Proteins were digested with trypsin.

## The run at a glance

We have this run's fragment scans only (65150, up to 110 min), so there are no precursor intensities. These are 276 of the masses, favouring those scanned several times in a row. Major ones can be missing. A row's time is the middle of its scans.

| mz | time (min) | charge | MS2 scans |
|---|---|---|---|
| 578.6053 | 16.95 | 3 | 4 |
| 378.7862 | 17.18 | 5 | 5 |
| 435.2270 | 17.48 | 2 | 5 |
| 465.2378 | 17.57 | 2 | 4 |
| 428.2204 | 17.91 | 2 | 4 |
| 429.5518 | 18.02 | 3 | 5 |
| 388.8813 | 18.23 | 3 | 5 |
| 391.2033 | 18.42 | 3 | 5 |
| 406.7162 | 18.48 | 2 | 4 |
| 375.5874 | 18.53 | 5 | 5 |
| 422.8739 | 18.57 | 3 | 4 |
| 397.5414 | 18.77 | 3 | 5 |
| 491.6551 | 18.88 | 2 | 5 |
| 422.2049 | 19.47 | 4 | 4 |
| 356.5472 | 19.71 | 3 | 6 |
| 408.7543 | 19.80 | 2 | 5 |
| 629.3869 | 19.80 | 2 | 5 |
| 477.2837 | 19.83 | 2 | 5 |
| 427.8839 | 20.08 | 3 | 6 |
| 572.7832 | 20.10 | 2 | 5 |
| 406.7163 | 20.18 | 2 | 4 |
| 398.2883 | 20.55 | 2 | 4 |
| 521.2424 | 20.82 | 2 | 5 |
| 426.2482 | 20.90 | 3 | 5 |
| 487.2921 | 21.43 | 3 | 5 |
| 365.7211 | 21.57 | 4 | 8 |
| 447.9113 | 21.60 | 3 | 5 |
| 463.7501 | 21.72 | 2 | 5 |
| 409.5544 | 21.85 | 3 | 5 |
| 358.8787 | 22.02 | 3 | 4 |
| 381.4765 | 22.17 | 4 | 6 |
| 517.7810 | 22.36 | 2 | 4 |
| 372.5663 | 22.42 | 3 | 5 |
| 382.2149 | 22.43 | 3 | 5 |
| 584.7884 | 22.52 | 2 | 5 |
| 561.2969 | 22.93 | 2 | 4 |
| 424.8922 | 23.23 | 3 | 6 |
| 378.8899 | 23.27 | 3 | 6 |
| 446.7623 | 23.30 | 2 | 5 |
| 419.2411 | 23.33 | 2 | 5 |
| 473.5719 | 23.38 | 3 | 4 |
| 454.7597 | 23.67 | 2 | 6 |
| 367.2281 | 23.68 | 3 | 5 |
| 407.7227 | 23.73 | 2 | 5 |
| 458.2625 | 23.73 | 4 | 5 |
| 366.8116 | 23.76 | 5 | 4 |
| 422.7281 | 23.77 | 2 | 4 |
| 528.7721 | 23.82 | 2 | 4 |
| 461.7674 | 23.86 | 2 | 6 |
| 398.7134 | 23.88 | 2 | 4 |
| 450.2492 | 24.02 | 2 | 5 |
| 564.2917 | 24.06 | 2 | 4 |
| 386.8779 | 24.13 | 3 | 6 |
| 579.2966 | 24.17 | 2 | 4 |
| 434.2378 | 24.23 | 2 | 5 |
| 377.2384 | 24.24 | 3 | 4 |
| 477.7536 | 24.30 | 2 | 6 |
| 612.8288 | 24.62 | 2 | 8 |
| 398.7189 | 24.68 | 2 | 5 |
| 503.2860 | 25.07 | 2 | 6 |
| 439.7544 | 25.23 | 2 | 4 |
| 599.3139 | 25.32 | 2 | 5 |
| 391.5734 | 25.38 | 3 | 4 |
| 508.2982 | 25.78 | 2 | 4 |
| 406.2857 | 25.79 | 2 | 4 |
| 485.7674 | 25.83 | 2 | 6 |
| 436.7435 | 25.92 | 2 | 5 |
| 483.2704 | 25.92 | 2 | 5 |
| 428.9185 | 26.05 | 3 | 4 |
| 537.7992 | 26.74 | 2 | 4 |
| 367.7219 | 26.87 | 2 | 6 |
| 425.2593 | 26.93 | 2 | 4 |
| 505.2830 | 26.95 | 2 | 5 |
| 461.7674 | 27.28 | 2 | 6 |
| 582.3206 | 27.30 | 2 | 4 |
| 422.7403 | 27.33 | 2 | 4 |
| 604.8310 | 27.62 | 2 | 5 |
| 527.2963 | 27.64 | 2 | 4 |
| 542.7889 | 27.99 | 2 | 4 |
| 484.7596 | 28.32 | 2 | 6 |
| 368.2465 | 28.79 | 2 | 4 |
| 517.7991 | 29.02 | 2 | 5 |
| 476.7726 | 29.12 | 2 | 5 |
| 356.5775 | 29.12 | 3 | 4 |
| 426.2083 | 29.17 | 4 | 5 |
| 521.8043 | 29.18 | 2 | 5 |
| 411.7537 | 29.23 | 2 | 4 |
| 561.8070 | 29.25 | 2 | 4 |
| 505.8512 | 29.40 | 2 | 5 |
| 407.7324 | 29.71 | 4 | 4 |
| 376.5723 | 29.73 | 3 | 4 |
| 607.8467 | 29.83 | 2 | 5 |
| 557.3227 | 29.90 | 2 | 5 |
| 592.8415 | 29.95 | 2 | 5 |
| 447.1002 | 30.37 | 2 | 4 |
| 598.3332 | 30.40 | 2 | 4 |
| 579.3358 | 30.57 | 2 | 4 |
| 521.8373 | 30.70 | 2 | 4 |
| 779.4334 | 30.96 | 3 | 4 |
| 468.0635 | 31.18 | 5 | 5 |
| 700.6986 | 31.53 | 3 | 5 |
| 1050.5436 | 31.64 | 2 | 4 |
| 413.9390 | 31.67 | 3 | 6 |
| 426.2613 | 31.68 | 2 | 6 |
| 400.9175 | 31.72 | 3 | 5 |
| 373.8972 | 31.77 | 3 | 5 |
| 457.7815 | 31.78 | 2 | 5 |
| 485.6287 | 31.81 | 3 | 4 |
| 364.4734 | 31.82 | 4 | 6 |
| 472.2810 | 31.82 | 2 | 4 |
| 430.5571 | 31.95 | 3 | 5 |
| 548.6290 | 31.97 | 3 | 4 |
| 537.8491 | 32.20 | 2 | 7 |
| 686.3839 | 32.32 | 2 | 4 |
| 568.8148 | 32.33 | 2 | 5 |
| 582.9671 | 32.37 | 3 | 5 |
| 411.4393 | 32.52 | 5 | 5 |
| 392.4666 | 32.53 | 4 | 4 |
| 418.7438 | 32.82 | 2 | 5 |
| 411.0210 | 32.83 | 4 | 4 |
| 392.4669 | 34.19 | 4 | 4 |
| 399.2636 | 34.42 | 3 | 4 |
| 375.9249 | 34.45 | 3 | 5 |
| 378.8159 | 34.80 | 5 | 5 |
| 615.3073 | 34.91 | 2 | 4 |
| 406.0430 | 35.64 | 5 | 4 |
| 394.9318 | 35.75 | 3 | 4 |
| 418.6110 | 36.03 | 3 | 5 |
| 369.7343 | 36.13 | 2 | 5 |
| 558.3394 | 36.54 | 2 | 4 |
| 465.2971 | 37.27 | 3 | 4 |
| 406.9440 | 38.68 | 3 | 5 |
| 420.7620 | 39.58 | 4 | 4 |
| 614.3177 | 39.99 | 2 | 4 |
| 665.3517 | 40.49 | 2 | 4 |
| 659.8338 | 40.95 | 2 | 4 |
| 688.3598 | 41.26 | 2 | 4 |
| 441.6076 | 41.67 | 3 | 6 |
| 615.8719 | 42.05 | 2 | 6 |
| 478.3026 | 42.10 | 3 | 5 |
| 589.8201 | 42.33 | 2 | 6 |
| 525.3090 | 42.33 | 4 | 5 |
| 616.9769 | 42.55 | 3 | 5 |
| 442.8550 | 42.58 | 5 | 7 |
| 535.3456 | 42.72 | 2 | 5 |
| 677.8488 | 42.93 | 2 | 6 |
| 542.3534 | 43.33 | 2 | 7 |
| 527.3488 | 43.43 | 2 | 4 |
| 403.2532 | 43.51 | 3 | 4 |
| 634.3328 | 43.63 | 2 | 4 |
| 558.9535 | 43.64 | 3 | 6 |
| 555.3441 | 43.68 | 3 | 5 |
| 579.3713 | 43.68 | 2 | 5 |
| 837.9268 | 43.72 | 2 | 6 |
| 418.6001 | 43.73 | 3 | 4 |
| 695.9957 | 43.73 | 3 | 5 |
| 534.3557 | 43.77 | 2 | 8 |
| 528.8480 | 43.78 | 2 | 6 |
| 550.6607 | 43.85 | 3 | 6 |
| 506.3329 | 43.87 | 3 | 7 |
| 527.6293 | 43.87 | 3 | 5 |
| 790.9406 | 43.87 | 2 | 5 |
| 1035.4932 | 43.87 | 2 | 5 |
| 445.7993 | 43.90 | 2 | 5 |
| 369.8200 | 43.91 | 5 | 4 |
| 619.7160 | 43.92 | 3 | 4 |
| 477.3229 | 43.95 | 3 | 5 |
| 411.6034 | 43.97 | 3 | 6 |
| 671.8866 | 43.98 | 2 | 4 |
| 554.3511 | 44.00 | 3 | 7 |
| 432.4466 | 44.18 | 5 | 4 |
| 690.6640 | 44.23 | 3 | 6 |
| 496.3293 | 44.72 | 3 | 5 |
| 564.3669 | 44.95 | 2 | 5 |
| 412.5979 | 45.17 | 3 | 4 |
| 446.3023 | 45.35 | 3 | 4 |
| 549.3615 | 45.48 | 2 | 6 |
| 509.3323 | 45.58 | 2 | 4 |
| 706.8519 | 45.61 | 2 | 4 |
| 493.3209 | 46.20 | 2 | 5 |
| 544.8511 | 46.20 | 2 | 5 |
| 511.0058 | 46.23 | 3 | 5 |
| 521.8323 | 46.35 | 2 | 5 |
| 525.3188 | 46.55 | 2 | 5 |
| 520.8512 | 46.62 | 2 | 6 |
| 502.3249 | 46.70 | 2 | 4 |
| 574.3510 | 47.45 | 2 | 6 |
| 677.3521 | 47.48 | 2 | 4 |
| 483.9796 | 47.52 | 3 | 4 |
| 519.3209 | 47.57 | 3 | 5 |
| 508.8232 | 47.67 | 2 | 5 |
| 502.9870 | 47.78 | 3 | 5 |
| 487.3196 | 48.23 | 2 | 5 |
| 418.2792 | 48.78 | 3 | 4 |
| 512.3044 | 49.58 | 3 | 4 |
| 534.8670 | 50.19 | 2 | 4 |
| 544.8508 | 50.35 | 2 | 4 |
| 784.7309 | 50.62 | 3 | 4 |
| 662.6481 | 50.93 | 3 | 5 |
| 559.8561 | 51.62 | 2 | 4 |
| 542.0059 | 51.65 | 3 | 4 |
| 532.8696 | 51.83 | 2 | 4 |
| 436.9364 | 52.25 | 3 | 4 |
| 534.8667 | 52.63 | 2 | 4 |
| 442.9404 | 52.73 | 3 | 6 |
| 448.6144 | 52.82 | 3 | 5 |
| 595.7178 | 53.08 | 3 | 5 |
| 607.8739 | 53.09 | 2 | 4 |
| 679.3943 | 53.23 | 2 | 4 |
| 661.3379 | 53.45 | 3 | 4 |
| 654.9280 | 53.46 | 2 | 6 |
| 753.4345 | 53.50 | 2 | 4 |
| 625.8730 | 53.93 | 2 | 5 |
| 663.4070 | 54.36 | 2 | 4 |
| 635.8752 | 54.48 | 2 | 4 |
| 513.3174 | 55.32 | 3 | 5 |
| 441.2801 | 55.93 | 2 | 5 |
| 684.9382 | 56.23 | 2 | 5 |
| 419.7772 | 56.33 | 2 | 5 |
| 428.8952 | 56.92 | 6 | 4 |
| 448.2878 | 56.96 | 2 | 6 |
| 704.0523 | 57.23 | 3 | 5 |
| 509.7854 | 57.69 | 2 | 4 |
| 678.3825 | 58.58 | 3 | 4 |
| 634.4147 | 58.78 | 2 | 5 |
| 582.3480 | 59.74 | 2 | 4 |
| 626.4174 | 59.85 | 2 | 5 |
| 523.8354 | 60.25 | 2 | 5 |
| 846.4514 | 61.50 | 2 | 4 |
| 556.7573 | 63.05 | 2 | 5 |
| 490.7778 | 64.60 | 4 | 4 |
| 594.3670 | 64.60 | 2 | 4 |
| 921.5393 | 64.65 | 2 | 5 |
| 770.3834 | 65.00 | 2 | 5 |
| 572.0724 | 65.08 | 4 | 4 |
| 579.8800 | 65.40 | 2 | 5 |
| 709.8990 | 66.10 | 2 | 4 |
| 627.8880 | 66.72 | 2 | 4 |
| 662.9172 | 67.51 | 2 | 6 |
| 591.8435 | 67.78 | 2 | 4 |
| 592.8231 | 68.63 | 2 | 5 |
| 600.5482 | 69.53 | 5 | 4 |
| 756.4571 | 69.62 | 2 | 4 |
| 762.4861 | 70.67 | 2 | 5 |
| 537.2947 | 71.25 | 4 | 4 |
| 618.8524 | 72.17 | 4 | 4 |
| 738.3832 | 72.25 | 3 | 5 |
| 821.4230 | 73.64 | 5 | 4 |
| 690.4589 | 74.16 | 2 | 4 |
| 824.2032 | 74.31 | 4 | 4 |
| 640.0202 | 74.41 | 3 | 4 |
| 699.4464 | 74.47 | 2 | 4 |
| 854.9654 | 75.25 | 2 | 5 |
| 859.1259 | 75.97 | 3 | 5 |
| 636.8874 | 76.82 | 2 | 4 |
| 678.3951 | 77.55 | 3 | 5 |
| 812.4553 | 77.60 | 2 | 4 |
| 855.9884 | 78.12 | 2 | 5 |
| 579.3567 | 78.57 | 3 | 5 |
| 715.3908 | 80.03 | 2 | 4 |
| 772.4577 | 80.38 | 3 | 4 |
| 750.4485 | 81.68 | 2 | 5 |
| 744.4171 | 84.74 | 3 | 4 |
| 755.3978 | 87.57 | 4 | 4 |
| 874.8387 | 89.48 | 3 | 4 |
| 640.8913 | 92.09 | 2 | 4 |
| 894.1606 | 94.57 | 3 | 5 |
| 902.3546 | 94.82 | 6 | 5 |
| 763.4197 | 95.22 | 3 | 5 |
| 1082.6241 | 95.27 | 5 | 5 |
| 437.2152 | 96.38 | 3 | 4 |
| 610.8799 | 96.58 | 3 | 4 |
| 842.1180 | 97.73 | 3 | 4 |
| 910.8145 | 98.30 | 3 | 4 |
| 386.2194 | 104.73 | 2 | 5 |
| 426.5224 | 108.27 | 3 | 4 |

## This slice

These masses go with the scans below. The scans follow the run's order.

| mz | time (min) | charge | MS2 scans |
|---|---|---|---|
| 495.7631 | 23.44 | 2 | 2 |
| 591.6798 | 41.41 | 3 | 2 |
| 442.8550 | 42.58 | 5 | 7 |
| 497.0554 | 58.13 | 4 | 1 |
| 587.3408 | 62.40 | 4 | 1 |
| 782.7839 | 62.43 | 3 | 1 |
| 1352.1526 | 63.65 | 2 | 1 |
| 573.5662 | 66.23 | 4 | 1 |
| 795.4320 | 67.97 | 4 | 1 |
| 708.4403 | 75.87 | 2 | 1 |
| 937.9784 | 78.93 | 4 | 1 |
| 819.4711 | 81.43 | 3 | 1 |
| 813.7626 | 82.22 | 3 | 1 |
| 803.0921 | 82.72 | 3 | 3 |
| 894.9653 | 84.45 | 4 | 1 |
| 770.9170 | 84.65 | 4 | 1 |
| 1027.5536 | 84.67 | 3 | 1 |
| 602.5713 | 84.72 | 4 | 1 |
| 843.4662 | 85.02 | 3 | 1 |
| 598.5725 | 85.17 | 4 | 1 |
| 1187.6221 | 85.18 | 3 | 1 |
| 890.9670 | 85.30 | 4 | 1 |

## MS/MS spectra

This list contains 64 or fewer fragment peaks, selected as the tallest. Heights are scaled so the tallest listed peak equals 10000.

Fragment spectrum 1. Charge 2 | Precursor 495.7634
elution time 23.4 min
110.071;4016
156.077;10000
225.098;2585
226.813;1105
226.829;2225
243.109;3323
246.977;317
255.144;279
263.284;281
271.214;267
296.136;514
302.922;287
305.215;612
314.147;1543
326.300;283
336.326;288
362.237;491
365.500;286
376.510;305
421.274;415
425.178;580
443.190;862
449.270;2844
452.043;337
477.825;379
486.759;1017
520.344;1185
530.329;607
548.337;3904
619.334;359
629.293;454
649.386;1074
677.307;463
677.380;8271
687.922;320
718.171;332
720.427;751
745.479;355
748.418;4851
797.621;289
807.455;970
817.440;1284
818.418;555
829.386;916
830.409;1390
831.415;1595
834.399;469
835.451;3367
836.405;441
Identified fragments:
* 156.077 = y1 +H
* 243.109 = y2 +S
* 314.147 = y3 +A
* 443.190 = y4 +E
* 629.293 = y6 +SV
* 362.237 = b1 +(tmtpro)-G
* 449.270 = b2 +S
* 548.337 = b3 +V
* 677.380 = b4 +E
* 748.418 = b5 +A
* 835.451 = b6 +S
* 225.098 = y2-H2O
* 296.136 = y3-H2O
* 425.178 = y4-H2O
* 530.329 = b3-H2O
* 817.440 = b6-H2O
* 421.274 = a2
* 520.344 = a3
* 649.386 = a4
* 720.427 = a5
* 807.455 = a6
* 486.759 = precursor-H2O^2+
* 110.071 = immonium H
* 305.215 = cleaved tag
Hits:
1. (tmtpro)-GSVEASH, 0.99

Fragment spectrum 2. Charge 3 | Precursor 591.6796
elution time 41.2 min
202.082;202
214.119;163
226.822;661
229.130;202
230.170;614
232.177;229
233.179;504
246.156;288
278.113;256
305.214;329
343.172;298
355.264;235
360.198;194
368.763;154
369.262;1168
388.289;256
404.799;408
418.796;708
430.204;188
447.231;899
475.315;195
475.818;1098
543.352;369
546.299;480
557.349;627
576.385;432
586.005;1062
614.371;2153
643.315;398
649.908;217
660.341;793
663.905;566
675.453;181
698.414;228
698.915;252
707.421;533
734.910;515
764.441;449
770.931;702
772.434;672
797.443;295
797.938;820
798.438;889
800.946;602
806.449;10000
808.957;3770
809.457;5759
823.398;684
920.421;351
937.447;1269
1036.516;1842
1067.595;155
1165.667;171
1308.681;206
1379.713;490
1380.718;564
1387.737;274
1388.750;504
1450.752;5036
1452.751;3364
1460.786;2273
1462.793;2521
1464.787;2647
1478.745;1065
Identified fragments:
* 246.156 = y2 +AR
* 360.198 = y3 +N
* 447.231 = y4 +S
* 546.299 = y5 +V
* 660.341 = y6 +N
* 823.398 = y7 +Y
* 937.447 = y8 +N
* 1036.516 = y9 +V
* 369.262 = b1^2+ +(tmtpro)-K(tmtpro)
* 418.796 = b2^2+ +V
* 475.818 = b3^2+ +N
* 557.349 = b4^2+ +Y
* 614.371 = b5^2+ +N
* 663.905 = b6^2+ +V
* 707.421 = b7^2+ +S
* 764.441 = b8^2+ +N
* 229.130 = y2-NH3
* 343.172 = y3-NH3
* 430.204 = y4-NH3
* 643.315 = y6-NH3
* 920.421 = y8-NH3
* 698.414 = b7-H2O^2+
* 586.005 = precursor-NH3^3+
* 305.214 = cleaved tag
* 698.915 = b7-H2O^2+ 13C
Hits:
1. (tmtpro)-K(tmtpro)VNYNVSNAR, 0.99

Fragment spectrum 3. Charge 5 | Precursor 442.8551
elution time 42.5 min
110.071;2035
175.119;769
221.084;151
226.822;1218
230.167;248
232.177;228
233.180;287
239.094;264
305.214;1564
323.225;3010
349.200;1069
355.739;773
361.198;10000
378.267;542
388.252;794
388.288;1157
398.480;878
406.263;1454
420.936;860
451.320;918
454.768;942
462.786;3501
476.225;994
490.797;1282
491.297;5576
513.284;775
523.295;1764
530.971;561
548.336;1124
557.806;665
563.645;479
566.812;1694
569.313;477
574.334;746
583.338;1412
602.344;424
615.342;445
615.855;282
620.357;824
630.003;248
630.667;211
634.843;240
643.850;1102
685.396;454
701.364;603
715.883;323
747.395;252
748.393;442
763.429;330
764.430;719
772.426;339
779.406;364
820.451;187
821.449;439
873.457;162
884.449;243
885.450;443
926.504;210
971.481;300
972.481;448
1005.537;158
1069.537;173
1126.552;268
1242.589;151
Identified fragments: none
Hits: unknown

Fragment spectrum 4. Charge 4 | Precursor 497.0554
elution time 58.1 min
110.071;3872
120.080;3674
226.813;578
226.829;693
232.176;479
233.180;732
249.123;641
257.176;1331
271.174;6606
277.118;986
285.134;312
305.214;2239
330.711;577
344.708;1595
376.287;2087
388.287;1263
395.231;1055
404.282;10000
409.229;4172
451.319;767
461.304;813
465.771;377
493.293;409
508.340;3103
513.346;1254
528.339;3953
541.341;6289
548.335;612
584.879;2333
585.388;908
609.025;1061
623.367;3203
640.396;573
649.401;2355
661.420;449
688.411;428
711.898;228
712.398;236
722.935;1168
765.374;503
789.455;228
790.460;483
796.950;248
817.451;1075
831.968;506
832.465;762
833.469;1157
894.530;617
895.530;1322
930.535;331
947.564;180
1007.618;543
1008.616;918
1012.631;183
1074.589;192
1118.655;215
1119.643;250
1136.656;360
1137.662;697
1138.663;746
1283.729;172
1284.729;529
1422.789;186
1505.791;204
Identified fragments:
* 451.319 = y1 +K(tmtpro)
* 508.340 = y2 +G
* 623.367 = y3 +D
* 528.339 = y4^2+ +K(tmtpro)
* 584.879 = y5^2+ +I
* 649.401 = y6^2+ +E
* 722.935 = y7^2+ +F
* 404.282 = b1 +(tmtpro)-V
* 541.341 = b2 +H
* 271.174 = b2^2+
* 688.411 = b3 +F
* 344.708 = b3^2+
* 817.451 = b4 +E
* 409.229 = b4^2+
* 930.535 = b5 +I
* 465.771 = b5^2+
* 493.293 = b7^3+ +K(tmtpro)D
* 640.396 = y6-H2O^2+
* 376.287 = a1
* 513.346 = a2
* 789.455 = a4
* 249.123 = internal FE-CO
* 277.118 = internal FE
* 285.134 = internal HF
* 548.335 = internal K(tmtpro)D
* 661.420 = internal IK(tmtpro)D
* 790.460 = internal EIK(tmtpro)D
* 110.071 = immonium H
* 120.080 = immonium F
* 305.214 = cleaved tag
Hits:
1. (tmtpro)-VHFEIK(tmtpro)DGK(tmtpro), 0.99

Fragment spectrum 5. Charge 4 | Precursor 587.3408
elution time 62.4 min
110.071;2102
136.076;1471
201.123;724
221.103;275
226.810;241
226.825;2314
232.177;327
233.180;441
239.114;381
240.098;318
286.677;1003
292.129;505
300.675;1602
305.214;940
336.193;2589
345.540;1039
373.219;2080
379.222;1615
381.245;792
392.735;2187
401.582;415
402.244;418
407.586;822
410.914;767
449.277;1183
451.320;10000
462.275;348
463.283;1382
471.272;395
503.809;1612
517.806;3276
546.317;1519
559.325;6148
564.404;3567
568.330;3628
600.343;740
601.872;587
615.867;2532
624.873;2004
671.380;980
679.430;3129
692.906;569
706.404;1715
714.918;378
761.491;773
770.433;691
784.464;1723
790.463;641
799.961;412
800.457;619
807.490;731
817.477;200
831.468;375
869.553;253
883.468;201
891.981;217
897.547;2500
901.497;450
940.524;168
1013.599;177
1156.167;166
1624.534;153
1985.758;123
Identified fragments:
* 451.320 = y1 +K(tmtpro)
* 564.404 = y2 +L
* 679.430 = y3 +N(deam)
* 807.490 = y4 +Q
* 559.325 = y11^3+
* 463.283 = b2 +(tmtpro)-TG
* 600.343 = b3 +H
* 300.675 = b3^2+
* 671.380 = b4 +A
* 336.193 = b4^2+
* 784.464 = b5 +L
* 392.735 = b5^2+
* 897.547 = b6 +L
* 449.277 = b6^2+
* 517.806 = b7^2+ +H
* 345.540 = b7^3+
* 568.330 = b8^2+ +T
* 379.222 = b8^3+
* 624.873 = b9^2+ +L
* 706.404 = b10^2+ +Y
* 471.272 = b10^3+
* 770.433 = b11^2+ +Q
* 891.981 = b13^2+ +QN(deam)
* 790.463 = y4-NH3
* 615.867 = b9-H2O^2+
* 883.468 = b13-NH3^2+
* 869.553 = a6
* 221.103 = internal HT-H2O
* 239.114 = internal HT
* 292.129 = internal YQ
* 110.071 = immonium H
* 136.076 = immonium Y
* 305.214 = cleaved tag
Hits:
1. (tmtpro)-TGHALLHTLYQQN(deam)LK(tmtpro), 0.99

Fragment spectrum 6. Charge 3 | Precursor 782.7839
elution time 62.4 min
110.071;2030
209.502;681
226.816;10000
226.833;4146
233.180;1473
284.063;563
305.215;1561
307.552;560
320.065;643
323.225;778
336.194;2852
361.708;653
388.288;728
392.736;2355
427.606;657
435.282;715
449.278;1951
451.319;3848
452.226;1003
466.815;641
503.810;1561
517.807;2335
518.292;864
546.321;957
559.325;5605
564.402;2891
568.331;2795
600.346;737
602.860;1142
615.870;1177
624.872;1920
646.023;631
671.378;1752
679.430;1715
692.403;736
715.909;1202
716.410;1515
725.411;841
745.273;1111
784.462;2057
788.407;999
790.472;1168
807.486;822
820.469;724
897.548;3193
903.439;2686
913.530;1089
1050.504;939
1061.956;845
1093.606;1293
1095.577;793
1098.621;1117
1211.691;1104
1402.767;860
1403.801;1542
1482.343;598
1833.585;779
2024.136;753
Same neutral mass as scan 5, in a different charge state and at about the same time. Recurring here: that scan's b6^2+, b7^2+, b8^2+, b9^2+, y1, y2, y3 and y4.
Identified fragments:
* 451.319 = y1 +K(tmtpro)
* 564.402 = y2 +L
* 679.430 = y3 +N(deam)
* 807.486 = y4 +Q
* 1098.621 = y6 +YQ
* 1211.691 = y7 +L
* 725.411 = y9^2+ +HT
* 600.346 = b3 +(tmtpro)-TGH
* 671.378 = b4 +A
* 336.194 = b4^2+
* 784.462 = b5 +L
* 392.736 = b5^2+
* 897.548 = b6 +L
* 449.278 = b6^2+
* 517.807 = b7^2+ +H
* 568.331 = b8^2+ +T
* 624.872 = b9^2+ +L
* 790.472 = y4-NH3
* 716.410 = y9-H2O^2+
* 559.325 = b8-H2O^2+
* 615.870 = b9-H2O^2+
* 435.282 = a2
* 110.071 = immonium H
* 305.215 = cleaved tag
Hits:
1. (tmtpro)-TGHALLHTLYQQN(deam)LK(tmtpro), 0.98

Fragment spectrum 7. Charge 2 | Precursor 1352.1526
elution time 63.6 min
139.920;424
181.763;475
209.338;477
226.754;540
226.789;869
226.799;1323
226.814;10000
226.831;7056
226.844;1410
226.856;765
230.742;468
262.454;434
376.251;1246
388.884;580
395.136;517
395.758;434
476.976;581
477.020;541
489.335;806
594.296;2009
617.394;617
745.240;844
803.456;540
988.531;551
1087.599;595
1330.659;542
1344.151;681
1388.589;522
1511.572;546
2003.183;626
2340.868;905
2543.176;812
Identified fragments:
* 594.296 = y5
* 1388.589 = y12
* 376.251 = b1 +(tmtpro)-A
* 489.335 = b2 +L
* 617.394 = b3 +Q
* 803.456 = b5 +GE
* 988.531 = b7 +QG
* 1087.599 = b8 +V
Hits:
1. (tmtpro)-ALQGEQGVVEC(cam)AYVEGDGQYAR, 0.90

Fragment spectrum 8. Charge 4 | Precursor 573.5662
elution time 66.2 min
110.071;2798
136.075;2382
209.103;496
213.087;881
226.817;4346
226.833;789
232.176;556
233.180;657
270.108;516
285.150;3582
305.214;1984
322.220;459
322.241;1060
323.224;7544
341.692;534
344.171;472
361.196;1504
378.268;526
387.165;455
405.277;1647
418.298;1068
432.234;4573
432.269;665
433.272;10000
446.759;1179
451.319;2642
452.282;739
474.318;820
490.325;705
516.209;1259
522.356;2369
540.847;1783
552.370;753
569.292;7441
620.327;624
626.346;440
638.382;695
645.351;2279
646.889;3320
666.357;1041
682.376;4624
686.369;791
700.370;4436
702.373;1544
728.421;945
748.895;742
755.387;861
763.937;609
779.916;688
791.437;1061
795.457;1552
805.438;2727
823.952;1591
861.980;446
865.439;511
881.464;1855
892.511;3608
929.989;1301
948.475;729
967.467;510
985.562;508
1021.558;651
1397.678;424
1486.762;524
Identified fragments: none
Hits: unknown

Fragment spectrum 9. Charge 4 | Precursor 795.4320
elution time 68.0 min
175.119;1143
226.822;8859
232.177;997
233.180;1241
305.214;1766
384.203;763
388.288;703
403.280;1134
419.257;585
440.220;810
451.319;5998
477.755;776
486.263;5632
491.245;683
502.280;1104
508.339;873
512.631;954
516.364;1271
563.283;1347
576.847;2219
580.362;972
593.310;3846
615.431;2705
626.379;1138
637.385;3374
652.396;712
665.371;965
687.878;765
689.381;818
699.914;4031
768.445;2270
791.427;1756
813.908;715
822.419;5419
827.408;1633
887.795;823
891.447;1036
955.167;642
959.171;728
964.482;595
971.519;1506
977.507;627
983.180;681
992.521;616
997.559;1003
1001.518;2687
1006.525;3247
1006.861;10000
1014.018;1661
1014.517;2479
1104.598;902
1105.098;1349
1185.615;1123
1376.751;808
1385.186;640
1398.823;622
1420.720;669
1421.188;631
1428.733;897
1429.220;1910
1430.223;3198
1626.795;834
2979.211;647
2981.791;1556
Identified fragments:
* 175.119 = y1 +R
* 502.280 = y4 +PVM
* 971.519 = y8
* 486.263 = y8^2+
* 1185.615 = y10 +VD
* 593.310 = y10^2+
* 822.419 = y14^2+
* 964.482 = y16^2+ +FH
* 1014.018 = y17^2+ +V
* 887.795 = y20^3+ +SK(tmtpro)D
* 419.257 = b1 +(tmtpro)-N
* 576.847 = b5^2+
* 626.379 = b6^2+ +V
* 1398.823 = b7 +F
* 699.914 = b7^2+
* 768.445 = b8^2+ +H
* 512.631 = b8^3+
* 997.559 = b12^2+
* 665.371 = b12^3+
* 1104.598 = b14^2+ +VD
* 477.755 = y8-NH3^2+
* 1626.795 = y14-NH3
* 813.908 = y14-NH3^2+
* 384.203 = internal VFH
* 305.214 = cleaved tag
* 1014.517 = y17^2+ 13C
* 1105.098 = b14^2+ 13C
Hits:
1. (tmtpro)-NVSK(tmtpro)DVFHPVFDVDQQGRPVMR, 0.90

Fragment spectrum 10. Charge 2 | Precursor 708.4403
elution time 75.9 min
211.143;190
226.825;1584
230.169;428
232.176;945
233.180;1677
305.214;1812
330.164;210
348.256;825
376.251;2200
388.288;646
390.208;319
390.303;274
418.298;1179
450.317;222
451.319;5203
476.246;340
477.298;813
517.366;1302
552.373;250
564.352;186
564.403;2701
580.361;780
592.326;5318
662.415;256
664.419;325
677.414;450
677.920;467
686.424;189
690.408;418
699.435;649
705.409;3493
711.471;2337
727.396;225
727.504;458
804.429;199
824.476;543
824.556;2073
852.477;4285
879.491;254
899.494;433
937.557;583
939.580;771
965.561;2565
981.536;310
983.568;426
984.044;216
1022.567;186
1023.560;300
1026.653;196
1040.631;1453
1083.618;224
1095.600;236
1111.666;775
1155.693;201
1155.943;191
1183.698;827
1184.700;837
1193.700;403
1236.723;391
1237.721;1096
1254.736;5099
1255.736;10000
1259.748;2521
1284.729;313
Identified fragments:
* 451.319 = y1 +K(tmtpro)
* 564.403 = y2 +L
* 711.471 = y3 +F
* 824.556 = y4 +L
* 939.580 = y5 +D
* 1040.631 = y6 +T
* 376.251 = b1 +(tmtpro)-A
* 477.298 = b2 +T
* 592.326 = b3 +D
* 705.409 = b4 +L
* 852.477 = b5 +F
* 965.561 = b6 +L
* 348.256 = a1
* 677.414 = a4
* 699.435 = precursor-H2O^2+
* 330.164 = internal TDL
* 305.214 = cleaved tag
Hits:
1. (tmtpro)-ATDLFLK(tmtpro), 0.99

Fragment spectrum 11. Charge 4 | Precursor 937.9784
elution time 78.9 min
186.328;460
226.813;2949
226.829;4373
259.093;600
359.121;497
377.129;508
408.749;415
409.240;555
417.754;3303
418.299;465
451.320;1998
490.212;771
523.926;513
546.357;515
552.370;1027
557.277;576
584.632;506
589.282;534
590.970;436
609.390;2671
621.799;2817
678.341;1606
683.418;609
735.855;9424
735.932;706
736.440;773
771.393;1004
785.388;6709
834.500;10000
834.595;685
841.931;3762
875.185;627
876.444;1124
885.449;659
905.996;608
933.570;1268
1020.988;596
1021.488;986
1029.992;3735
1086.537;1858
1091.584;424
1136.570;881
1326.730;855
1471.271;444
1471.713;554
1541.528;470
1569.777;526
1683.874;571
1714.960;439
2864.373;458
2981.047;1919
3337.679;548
Identified fragments:
* 451.320 = y1 +K(tmtpro)
* 552.370 = y2 +T
* 609.390 = y3 +G
* 834.500 = y5 +PQ
* 417.754 = y5^2+
* 933.570 = y6 +V
* 546.357 = b3 +(tmtpro)-GIA
* 683.418 = b4 +H
* 557.277 = b8^2+
* 621.799 = b9^2+ +E
* 678.341 = b10^2+ +I
* 735.855 = b11^2+ +D
* 1569.777 = b12 +V
* 785.388 = b12^2+
* 841.931 = b13^2+ +I
* 885.449 = b14^2+ +S
* 1029.992 = b17^2+ +SSD
* 1086.537 = b18^2+ +L
* 408.749 = y5-H2O^2+
* 409.240 = y5-NH3^2+
* 876.444 = b14-H2O^2+
* 1020.988 = b17-H2O^2+
* 259.093 = internal EE
* 377.129 = internal SSSD
* 1021.488 = b17-H2O^2+ 13C
Hits:
1. (tmtpro)-GIAHGDEEEIDVISSSDLVEEASEVPQGTK(tmtpro), 0.98

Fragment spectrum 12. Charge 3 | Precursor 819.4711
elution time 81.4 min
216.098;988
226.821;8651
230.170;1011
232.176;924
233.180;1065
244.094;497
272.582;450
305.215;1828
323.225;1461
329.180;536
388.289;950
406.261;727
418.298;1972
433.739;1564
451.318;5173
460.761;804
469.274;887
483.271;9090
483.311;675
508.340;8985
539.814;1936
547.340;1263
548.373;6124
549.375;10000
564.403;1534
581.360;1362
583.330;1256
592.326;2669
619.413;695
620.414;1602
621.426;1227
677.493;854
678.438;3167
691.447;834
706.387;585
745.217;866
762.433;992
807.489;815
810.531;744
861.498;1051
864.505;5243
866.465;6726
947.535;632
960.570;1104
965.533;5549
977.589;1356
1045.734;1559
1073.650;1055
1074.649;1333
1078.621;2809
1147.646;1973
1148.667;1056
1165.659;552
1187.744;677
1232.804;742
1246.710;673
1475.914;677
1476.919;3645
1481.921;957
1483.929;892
Identified fragments:
* 451.318 = y1 +K(tmtpro)
* 508.340 = y2 +G
* 621.426 = y3 +I
* 678.438 = y4 +G
* 807.489 = y5 +E
* 864.505 = y6 +G
* 977.589 = y7 +I
* 418.298 = b1 +(tmtpro)-I
* 581.360 = b2 +Y
* 866.465 = b6
* 965.533 = b7 +V
* 1078.621 = b8 +I
* 1165.659 = b9 +S
* 960.570 = y7-NH3
* 947.535 = b7-H2O
* 1147.646 = b9-H2O
* 1246.710 = b10-H2O
* 244.094 = internal GEG
* 329.180 = internal SQI
* 305.215 = cleaved tag
Hits:
1. (tmtpro)-IYGGGNVISVSQIGEGIGK(tmtpro), 0.99

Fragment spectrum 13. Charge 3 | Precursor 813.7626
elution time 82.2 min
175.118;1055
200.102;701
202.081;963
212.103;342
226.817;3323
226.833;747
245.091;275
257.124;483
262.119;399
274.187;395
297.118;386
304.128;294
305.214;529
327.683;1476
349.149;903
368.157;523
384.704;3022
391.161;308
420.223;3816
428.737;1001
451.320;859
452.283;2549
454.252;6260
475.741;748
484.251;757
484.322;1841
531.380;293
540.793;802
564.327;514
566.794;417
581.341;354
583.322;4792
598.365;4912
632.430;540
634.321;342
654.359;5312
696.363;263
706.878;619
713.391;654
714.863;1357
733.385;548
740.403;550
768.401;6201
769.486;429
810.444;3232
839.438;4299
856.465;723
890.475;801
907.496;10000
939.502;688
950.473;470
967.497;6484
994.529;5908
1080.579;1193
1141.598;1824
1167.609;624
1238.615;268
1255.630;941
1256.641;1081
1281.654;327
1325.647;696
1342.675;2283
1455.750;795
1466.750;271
Identified fragments:
* 175.118 = y1 +R
* 274.187 = y2 +V
* 484.322 = y4 +PI
* 598.365 = y5 +N
* 713.391 = y6 +D
* 810.444 = y7 +P
* 452.283 = b1 +(tmtpro)-F
* 583.322 = b2 +M
* 654.359 = b3 +A
* 768.401 = b4 +N
* 839.438 = b5 +A
* 967.497 = b6 +Q
* 1080.579 = b7 +I
* 1167.609 = b8 +S
* 1281.654 = b9 +N
* 581.341 = y5-NH3
* 696.363 = y6-NH3
* 950.473 = b6-NH3
* 740.403 = a4
* 939.502 = a6
* 200.102 = internal AQ
* 202.081 = internal SN
* 212.103 = internal NP
* 257.124 = internal ANA
* 262.119 = internal NF
* 349.149 = internal SNF
* 305.214 = cleaved tag
Hits:
1. (tmtpro)-FMANAQISNFSP(ox)PDNPIVR selected as M+1, 0.90

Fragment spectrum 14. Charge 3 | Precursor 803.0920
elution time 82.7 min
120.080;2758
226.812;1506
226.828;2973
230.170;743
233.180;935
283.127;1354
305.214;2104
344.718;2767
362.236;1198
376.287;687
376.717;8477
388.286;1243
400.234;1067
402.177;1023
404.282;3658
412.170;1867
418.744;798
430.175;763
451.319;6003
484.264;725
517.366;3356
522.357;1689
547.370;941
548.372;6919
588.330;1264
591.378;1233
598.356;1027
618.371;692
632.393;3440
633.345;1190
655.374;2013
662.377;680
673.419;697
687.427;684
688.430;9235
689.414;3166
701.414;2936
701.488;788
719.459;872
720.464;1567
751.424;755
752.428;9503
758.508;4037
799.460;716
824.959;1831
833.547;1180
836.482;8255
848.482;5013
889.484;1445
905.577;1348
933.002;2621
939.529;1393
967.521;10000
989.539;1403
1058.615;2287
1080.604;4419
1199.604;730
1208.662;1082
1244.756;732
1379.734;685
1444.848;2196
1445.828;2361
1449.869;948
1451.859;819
Identified fragments:
* 451.319 = y1 +K(tmtpro)
* 598.356 = y2 +M(ox)
* 655.374 = y3 +G
* 752.428 = y4 +P
* 376.717 = y4^2+
* 1199.604 = y9
* 404.282 = b1 +(tmtpro)-V
* 517.366 = b2 +I
* 632.393 = b3 +N(deam)
* 689.414 = b4 +G
* 836.482 = b5 +F
* 967.521 = b6 +M
* 1080.604 = b7 +I
* 1208.662 = b8 +Q
* 1379.734 = b11 +GGG
* 591.378 = y3-CH4SO
* 688.430 = y4-CH4SO
* 344.718 = y4-CH4SO^2+
* 376.287 = a1
* 939.529 = a6
* 120.080 = immonium F
* 305.214 = cleaved tag
Hits:
1. (tmtpro)-VIN(deam)GFMIQGGGFEPGM(ox)K(tmtpro), 0.98

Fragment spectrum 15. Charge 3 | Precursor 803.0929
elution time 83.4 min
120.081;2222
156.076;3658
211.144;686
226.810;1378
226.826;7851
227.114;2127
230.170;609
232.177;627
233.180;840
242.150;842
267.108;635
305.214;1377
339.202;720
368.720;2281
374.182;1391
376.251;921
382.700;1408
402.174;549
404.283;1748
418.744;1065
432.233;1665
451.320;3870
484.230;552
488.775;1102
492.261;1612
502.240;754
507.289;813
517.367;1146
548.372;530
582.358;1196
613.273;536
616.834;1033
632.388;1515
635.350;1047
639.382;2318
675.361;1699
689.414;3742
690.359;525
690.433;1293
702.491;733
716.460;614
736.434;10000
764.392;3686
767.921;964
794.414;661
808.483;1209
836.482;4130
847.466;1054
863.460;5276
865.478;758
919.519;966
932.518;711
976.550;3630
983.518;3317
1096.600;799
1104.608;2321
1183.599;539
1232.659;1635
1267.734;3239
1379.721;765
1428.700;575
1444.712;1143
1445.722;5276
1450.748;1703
The same precursor as scan 14. A modification may sit on another residue here, which would move the fragments between the two sites. The peaks in common include scan 14's b1, b2, b3, b4, b5 and y1.
Identified fragments:
* 451.320 = y1 +K(tmtpro)
* 582.358 = y2 +M
* 639.382 = y3 +G
* 736.434 = y4 +P
* 368.720 = y4^2+
* 865.478 = y5 +E
* 1183.599 = y9
* 404.283 = b1 +(tmtpro)-V
* 517.367 = b2 +I
* 632.388 = b3 +N(deam)
* 689.414 = b4 +G
* 836.482 = b5 +F
* 983.518 = b6 +M(ox)
* 1096.600 = b7 +I
* 847.466 = y5-H2O
* 919.519 = b6-CH4SO
* 808.483 = a5
* 120.081 = immonium F
* 305.214 = cleaved tag
Hits:
1. (tmtpro)-VIN(deam)GFM(ox)IQGGGFEPGMK(tmtpro), 0.99

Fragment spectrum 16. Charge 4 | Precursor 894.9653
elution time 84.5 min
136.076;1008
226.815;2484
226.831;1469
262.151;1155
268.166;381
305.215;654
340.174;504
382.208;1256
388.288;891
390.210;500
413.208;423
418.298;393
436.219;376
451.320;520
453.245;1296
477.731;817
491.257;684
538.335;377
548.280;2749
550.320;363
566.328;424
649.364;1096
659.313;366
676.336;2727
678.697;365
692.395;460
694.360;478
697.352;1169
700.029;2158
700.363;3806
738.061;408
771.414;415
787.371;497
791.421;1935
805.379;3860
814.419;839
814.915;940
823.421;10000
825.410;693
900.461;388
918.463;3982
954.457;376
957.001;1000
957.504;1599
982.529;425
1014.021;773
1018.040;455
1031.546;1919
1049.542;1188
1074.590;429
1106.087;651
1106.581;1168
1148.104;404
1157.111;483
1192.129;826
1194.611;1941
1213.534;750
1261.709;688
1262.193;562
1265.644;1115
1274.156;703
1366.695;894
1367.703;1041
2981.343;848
Identified fragments:
* 262.151 = y2 +SR
* 390.210 = y3 +Q
* 491.257 = y4 +T
* 548.280 = y5 +G
* 676.336 = y6 +Q
* 805.379 = y7 +E
* 918.463 = y8 +L
* 1031.546 = y9 +L
* 1194.611 = y10 +Y
* 1265.644 = y11 +A
* 1366.695 = y12 +T
* 550.320 = b3 +(tmtpro)-TGS
* 697.352 = b4 +M(ox)
* 825.410 = b5 +Q
* 954.457 = b6 +E
* 1213.534 = b9 +GSD
* 823.421 = b10^2+ +K(tmtpro)
* 900.461 = b12^2+ +PG
* 957.001 = b13^2+ +L
* 1014.021 = b14^2+ +N
* 1049.542 = b15^2+ +A
* 1106.087 = b16^2+ +L
* 1192.129 = b18^2+ +TA
* 659.313 = y6-NH3
* 787.371 = y7-H2O
* 957.504 = y18-H2O^2+
* 814.419 = b10-H2O^2+
* 814.915 = b10-NH3^2+
* 268.166 = internal PGL
* 382.208 = internal PGLN
* 453.245 = internal PGLNA
* 566.328 = internal PGLNAL
* 692.395 = internal GSDK(tmtpro)
* 136.076 = immonium Y
* 305.215 = cleaved tag
* 1106.581 = b16^2+ 13C
* 1367.703 = y12 13C
Hits:
1. (tmtpro)-TGSM(ox)QEGSDK(tmtpro)PGLNALTAYLLEQGTQSR, 0.99

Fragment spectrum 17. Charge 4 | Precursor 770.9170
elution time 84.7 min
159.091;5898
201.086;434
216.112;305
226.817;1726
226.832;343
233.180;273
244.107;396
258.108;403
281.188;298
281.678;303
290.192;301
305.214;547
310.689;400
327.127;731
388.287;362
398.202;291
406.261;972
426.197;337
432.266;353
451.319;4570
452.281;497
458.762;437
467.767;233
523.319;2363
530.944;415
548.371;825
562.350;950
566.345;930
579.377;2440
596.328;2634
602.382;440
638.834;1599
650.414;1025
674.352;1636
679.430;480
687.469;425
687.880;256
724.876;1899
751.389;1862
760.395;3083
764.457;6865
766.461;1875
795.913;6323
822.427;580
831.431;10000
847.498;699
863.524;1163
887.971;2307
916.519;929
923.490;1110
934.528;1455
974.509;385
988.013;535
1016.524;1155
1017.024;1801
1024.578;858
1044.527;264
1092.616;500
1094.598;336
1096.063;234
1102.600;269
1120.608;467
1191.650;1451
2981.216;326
Identified fragments:
* 451.319 = y1 +K(tmtpro)
* 579.377 = y2 +Q
* 290.192 = y2^2+
* 650.414 = y3 +A
* 764.457 = y5 +GG
* 863.524 = y6 +V
* 432.266 = y6^2+
* 406.261 = b1 +(tmtpro)-T
* 602.382 = b3 +PV
* 1024.578 = b6 +FFQ
* 638.834 = b8^2+ +HD
* 674.352 = b9^2+ +A
* 724.876 = b10^2+ +T
* 760.395 = b11^2+ +A
* 795.913 = b12^2+ +A
* 831.431 = b13^2+ +A
* 887.971 = b14^2+ +L
* 923.490 = b15^2+ +A
* 988.013 = b16^2+ +E
* 1016.524 = b17^2+ +G
* 562.350 = y2-NH3
* 281.678 = y2-NH3^2+
* 751.389 = b11-H2O^2+
* 822.427 = b13-H2O^2+
* 201.086 = internal AE
* 216.112 = internal GW-CO
* 244.107 = internal GW
* 258.108 = internal AEG
* 159.091 = immonium W
* 305.214 = cleaved tag
* 1017.024 = b17^2+ 13C
Hits:
1. (tmtpro)-TPVFFQHDATAAALAEGWVGGAQK(tmtpro), 0.99
Likely interfering peptide: (tmtpro)-FAPLNSWPDNVSLDK(tmtpro), 3+, precursor 771.09. Ions: b2 523.319, y2 566.345, y3 679.430, y4 766.461, b5 847.498, b6 934.528, y7 1094.598, b7 1120.608, y8 1191.650

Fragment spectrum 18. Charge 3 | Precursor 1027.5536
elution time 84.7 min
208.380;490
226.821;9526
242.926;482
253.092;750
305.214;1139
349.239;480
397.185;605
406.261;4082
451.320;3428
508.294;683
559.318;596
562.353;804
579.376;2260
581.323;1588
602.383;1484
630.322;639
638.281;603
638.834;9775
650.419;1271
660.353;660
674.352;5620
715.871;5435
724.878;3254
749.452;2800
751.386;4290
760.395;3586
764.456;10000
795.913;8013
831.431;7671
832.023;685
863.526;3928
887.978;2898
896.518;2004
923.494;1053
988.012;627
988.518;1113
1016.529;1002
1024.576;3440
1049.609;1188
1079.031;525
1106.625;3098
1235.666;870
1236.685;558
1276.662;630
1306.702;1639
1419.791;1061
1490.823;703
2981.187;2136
Same neutral mass as scan 17, in a different charge state and at about the same time. The peaks in common include scan 17's b15^2+, b16^2+, b17^2+, y1, y2, y3, y5 and y6.
Identified fragments:
* 451.320 = y1 +K(tmtpro)
* 579.376 = y2 +Q
* 650.419 = y3 +A
* 764.456 = y5 +GG
* 863.526 = y6 +V
* 1049.609 = y7 +W
* 1106.625 = y8 +G
* 1235.666 = y9 +E
* 1306.702 = y10 +A
* 1419.791 = y11 +L
* 1490.823 = y12 +A
* 406.261 = b1 +(tmtpro)-T
* 602.383 = b3 +PV
* 749.452 = b4 +F
* 896.518 = b5 +F
* 1024.576 = b6 +Q
* 581.323 = b7^2+ +H
* 1276.662 = b8 +D
* 638.834 = b8^2+
* 674.352 = b9^2+ +A
* 724.878 = b10^2+ +T
* 760.395 = b11^2+ +A
* 795.913 = b12^2+ +A
* 831.431 = b13^2+ +A
* 887.978 = b14^2+ +L
* 923.494 = b15^2+ +A
* 988.012 = b16^2+ +E
* 1016.529 = b17^2+ +G
* 562.353 = y2-NH3
* 630.322 = b8-NH3^2+
* 715.871 = b10-H2O^2+
* 751.386 = b11-H2O^2+
* 253.092 = internal HD
* 305.214 = cleaved tag
* 988.518 = b16^2+ 13C
Hits:
1. (tmtpro)-TPVFFQHDATAAALAEGWVGGAQK(tmtpro), 0.99

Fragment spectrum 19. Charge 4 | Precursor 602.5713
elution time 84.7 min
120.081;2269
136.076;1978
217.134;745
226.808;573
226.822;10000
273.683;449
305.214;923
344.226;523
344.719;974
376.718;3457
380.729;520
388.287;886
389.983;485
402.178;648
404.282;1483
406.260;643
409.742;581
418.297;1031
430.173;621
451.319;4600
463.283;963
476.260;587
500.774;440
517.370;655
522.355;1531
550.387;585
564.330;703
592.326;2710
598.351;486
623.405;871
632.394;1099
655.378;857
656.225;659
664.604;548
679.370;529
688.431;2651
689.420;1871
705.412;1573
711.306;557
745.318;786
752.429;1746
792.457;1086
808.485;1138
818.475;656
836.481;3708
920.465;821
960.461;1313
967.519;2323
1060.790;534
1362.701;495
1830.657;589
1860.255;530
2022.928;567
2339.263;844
The same neutral mass as scan 15, at another charge. A modification may sit on another residue here, which would move the fragments between the two sites. The peaks in common include scan 15's b1, b2, b3, b4, b5 and y1.
Identified fragments:
* 451.319 = y1 +K(tmtpro)
* 598.351 = y2 +M(ox)
* 655.378 = y3 +G
* 752.429 = y4 +P
* 376.718 = y4^2+
* 404.282 = b1 +(tmtpro)-V
* 517.370 = b2 +I
* 632.394 = b3 +N(deam)
* 689.420 = b4 +G
* 836.481 = b5 +F
* 967.519 = b6 +M
* 688.431 = y4-CH4SO
* 344.719 = y4-CH4SO^2+
* 818.475 = b5-H2O
* 1362.701 = b11-NH3
* 808.485 = a5
* 120.081 = immonium F
* 305.214 = cleaved tag
Hits:
1. (tmtpro)-VIN(deam)GFMIQGGGFEPGM(ox)K(tmtpro), 0.95

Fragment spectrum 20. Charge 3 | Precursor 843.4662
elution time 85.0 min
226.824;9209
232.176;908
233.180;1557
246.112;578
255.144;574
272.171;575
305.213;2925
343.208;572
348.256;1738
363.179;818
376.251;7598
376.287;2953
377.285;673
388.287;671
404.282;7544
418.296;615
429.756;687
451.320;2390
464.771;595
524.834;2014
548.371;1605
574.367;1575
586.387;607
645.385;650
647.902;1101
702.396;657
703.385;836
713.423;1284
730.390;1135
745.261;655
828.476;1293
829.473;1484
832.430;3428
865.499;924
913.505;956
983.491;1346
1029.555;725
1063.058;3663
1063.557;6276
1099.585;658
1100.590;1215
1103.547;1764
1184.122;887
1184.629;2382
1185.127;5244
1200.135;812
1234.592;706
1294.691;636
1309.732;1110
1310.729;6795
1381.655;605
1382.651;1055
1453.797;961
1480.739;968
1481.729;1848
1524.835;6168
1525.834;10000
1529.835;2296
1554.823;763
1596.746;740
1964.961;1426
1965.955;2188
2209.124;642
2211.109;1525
Identified fragments:
* 363.179 = y3 +GMR
* 703.385 = y6 +LQV
* 832.430 = y7 +E
* 1103.547 = y10 +GVD
* 1234.592 = y11 +M
* 1381.655 = y12 +F
* 1063.058 = y16^2+
* 404.282 = b1 +(tmtpro)-V
* 524.834 = b4^2+ +PK(tmtpro)D
* 574.367 = b5^2+ +V
* 647.902 = b6^2+ +F
* 713.423 = b7^2+ +M
* 913.505 = b11^2+
* 376.287 = a1
* 645.385 = internal PK(tmtpro)D
* 305.213 = cleaved tag
* 1063.557 = y16^2+ 13C
Hits:
1. (tmtpro)-VPK(tmtpro)DVFMGVDELQVGMR, 0.99
Likely interfering peptide: (tmtpro)-APLAAEAMGIIAPR, 2+, precursor 842.99. Ions: y2 272.171, y3 343.208, b3 586.387, y8 828.476, y11 1099.585, y13 1309.732

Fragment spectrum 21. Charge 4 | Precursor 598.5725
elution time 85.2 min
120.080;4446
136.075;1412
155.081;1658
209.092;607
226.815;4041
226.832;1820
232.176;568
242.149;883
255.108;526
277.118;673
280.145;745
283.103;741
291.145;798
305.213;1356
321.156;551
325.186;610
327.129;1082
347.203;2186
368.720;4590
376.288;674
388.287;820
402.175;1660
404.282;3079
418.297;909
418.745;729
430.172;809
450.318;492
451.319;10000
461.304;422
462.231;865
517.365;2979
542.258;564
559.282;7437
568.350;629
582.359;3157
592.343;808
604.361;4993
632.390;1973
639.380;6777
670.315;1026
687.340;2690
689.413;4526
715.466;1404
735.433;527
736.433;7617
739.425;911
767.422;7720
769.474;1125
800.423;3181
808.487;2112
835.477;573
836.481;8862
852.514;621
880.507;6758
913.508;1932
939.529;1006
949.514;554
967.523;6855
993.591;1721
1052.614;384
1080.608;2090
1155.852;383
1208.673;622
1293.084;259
Relative to scan 14, this peptide measures about 15.99 Da lighter. Recurring here: that scan's b2, b3, b4, b5, b6, b7, b8 and y1. Shifted by that mass, divided by the ion's charge: scan 14's y2 to 582.359, y3 to 639.380, y4 to 736.433, y4^2+ to 368.720.
Identified fragments:
* 451.319 = y1 +K(tmtpro)
* 582.359 = y2 +M
* 639.380 = y3 +G
* 736.433 = y4 +P
* 368.720 = y4^2+
* 404.282 = b1 +(tmtpro)-V
* 517.365 = b2 +I
* 632.390 = b3 +N(deam)
* 689.413 = b4 +G
* 836.481 = b5 +F
* 967.523 = b6 +M
* 1080.608 = b7 +I
* 1208.673 = b8 +Q
* 949.514 = b6-H2O
* 376.288 = a1
* 808.487 = a5
* 939.529 = a6
* 1052.614 = a7
* 155.081 = internal PG
* 242.149 = internal IQ
* 277.118 = internal FE
* 120.080 = immonium F
* 305.213 = cleaved tag
Hits:
1. (tmtpro)-VIN(deam)GFMIQGGGFEPGMK(tmtpro), 0.99

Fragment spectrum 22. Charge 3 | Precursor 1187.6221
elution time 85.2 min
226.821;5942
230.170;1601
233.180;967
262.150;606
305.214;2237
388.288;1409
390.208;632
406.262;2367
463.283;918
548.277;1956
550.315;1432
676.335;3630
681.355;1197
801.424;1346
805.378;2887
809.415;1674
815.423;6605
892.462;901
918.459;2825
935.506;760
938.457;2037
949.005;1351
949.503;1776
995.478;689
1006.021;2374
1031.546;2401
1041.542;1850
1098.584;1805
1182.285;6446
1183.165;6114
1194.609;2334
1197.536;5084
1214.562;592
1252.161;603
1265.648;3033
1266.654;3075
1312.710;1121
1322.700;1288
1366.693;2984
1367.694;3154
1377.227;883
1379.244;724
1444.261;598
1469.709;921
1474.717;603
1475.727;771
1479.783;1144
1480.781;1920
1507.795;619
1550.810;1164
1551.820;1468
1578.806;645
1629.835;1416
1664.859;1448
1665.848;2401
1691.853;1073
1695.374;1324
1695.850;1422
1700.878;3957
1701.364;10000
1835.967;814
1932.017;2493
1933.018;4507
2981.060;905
Relative to scan 16, this peptide measures about 15.99 Da lighter. Recurring here: that scan's y5, y6, y7, y8, y9, y10, y11 and y12. Shifted by that mass, divided by the ion's charge: scan 16's b4 to 681.355, b5 to 809.415, b6 to 938.457, b9 to 1197.536, b10^2+ to 815.423.
Identified fragments:
* 262.150 = y2 +SR
* 390.208 = y3 +Q
* 548.277 = y5 +GT
* 676.335 = y6 +Q
* 805.378 = y7 +E
* 918.459 = y8 +L
* 1031.546 = y9 +L
* 1194.609 = y10 +Y
* 1265.648 = y11 +A
* 1366.693 = y12 +T
* 1479.783 = y13 +L
* 1550.810 = y14 +A
* 1664.859 = y15 +N
* 1932.017 = y18 +PGL
* 406.262 = b1 +(tmtpro)-T
* 463.283 = b2 +G
* 550.315 = b3 +S
* 681.355 = b4 +M
* 809.415 = b5 +Q
* 938.457 = b6 +E
* 995.478 = b7 +G
* 1197.536 = b9 +SD
* 1629.835 = b10 +K(tmtpro)
* 815.423 = b10^2+
* 892.462 = b12^2+ +PG
* 949.005 = b13^2+ +L
* 1006.021 = b14^2+ +N
* 1041.542 = b15^2+ +A
* 305.214 = cleaved tag
* 949.503 = b13^2+ 13C
* 1266.654 = y11 13C
* 1367.694 = y12 13C
* 1480.781 = y13 13C
* 1551.820 = y14 13C
* 1933.018 = y18 13C
Hits:
1. (tmtpro)-TGSMQEGSDK(tmtpro)PGLNALTAYLLEQGTQSR, 0.99

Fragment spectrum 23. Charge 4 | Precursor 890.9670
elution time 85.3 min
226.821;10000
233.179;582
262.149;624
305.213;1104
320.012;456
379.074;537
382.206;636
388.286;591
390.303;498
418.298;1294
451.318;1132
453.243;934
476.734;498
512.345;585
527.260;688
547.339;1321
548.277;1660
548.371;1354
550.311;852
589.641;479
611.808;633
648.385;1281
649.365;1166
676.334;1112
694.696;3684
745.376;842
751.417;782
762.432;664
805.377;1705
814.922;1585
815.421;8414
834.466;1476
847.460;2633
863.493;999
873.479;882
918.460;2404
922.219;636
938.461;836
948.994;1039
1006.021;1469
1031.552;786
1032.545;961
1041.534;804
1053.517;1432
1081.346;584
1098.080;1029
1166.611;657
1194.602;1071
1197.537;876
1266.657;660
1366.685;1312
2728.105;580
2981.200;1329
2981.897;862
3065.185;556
The same neutral mass as scan 22, at another charge and at about the same time. Shared peaks include that scan's y2, y5, y6, y7, y8, y9, y10 and y12.
Identified fragments:
* 262.149 = y2 +SR
* 548.277 = y5 +GTQ
* 676.334 = y6 +Q
* 805.377 = y7 +E
* 918.460 = y8 +L
* 1031.552 = y9 +L
* 1194.602 = y10 +Y
* 1366.685 = y12 +TA
* 550.311 = b3 +(tmtpro)-TGS
* 938.461 = b6 +MQE
* 1197.537 = b9 +GSD
* 815.421 = b10^2+ +K(tmtpro)
* 948.994 = b13^2+ +PGL
* 1006.021 = b14^2+ +N
* 1041.534 = b15^2+ +A
* 1098.080 = b16^2+ +L
* 1032.545 = b15-H2O^2+
* 382.206 = internal PGLN
* 453.243 = internal PGLNA
* 305.213 = cleaved tag
Hits:
1. (tmtpro)-TGSMQEGSDK(tmtpro)PGLNALTAYLLEQGTQSR, 0.99

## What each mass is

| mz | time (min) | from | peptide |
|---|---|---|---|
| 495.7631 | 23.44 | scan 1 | (tmtpro)-GSVEASH |
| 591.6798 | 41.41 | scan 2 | (tmtpro)-K(tmtpro)VNYNVSNAR |
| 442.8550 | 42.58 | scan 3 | not assigned |
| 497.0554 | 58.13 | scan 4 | (tmtpro)-VHFEIK(tmtpro)DGK(tmtpro) |
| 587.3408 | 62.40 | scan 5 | (tmtpro)-TGHALLHTLYQQN(deam)LK(tmtpro) |
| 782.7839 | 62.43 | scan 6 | (tmtpro)-TGHALLHTLYQQN(deam)LK(tmtpro) |
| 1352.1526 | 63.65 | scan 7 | (tmtpro)-ALQGEQGVVEC(cam)AYVEGDGQYAR |
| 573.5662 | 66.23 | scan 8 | not assigned |
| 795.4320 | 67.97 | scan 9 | (tmtpro)-NVSK(tmtpro)DVFHPVFDVDQQGRPVMR |
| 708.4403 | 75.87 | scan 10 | (tmtpro)-ATDLFLK(tmtpro) |
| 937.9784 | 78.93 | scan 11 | (tmtpro)-GIAHGDEEEIDVISSSDLVEEASEVPQGTK(tmtpro) |
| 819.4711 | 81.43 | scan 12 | (tmtpro)-IYGGGNVISVSQIGEGIGK(tmtpro) |
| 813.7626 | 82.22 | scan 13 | (tmtpro)-FMANAQISNFSP(ox)PDNPIVR selected as M+1 |
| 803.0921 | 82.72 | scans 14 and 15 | (tmtpro)-VIN(deam)GFM(ox)IQGGGFEPGMK(tmtpro) |
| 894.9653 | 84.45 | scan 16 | (tmtpro)-TGSM(ox)QEGSDK(tmtpro)PGLNALTAYLLEQGTQSR |
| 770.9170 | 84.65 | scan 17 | (tmtpro)-TPVFFQHDATAAALAEGWVGGAQK(tmtpro) |
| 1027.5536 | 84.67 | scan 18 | (tmtpro)-TPVFFQHDATAAALAEGWVGGAQK(tmtpro) |
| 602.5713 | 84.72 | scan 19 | (tmtpro)-VIN(deam)GFMIQGGGFEPGM(ox)K(tmtpro) |
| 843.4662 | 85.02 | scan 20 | (tmtpro)-VPK(tmtpro)DVFMGVDELQVGMR |
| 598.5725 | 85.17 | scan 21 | (tmtpro)-VIN(deam)GFMIQGGGFEPGMK(tmtpro) |
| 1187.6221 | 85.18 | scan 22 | (tmtpro)-TGSMQEGSDK(tmtpro)PGLNALTAYLLEQGTQSR |
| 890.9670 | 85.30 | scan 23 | (tmtpro)-TGSMQEGSDK(tmtpro)PGLNALTAYLLEQGTQSR |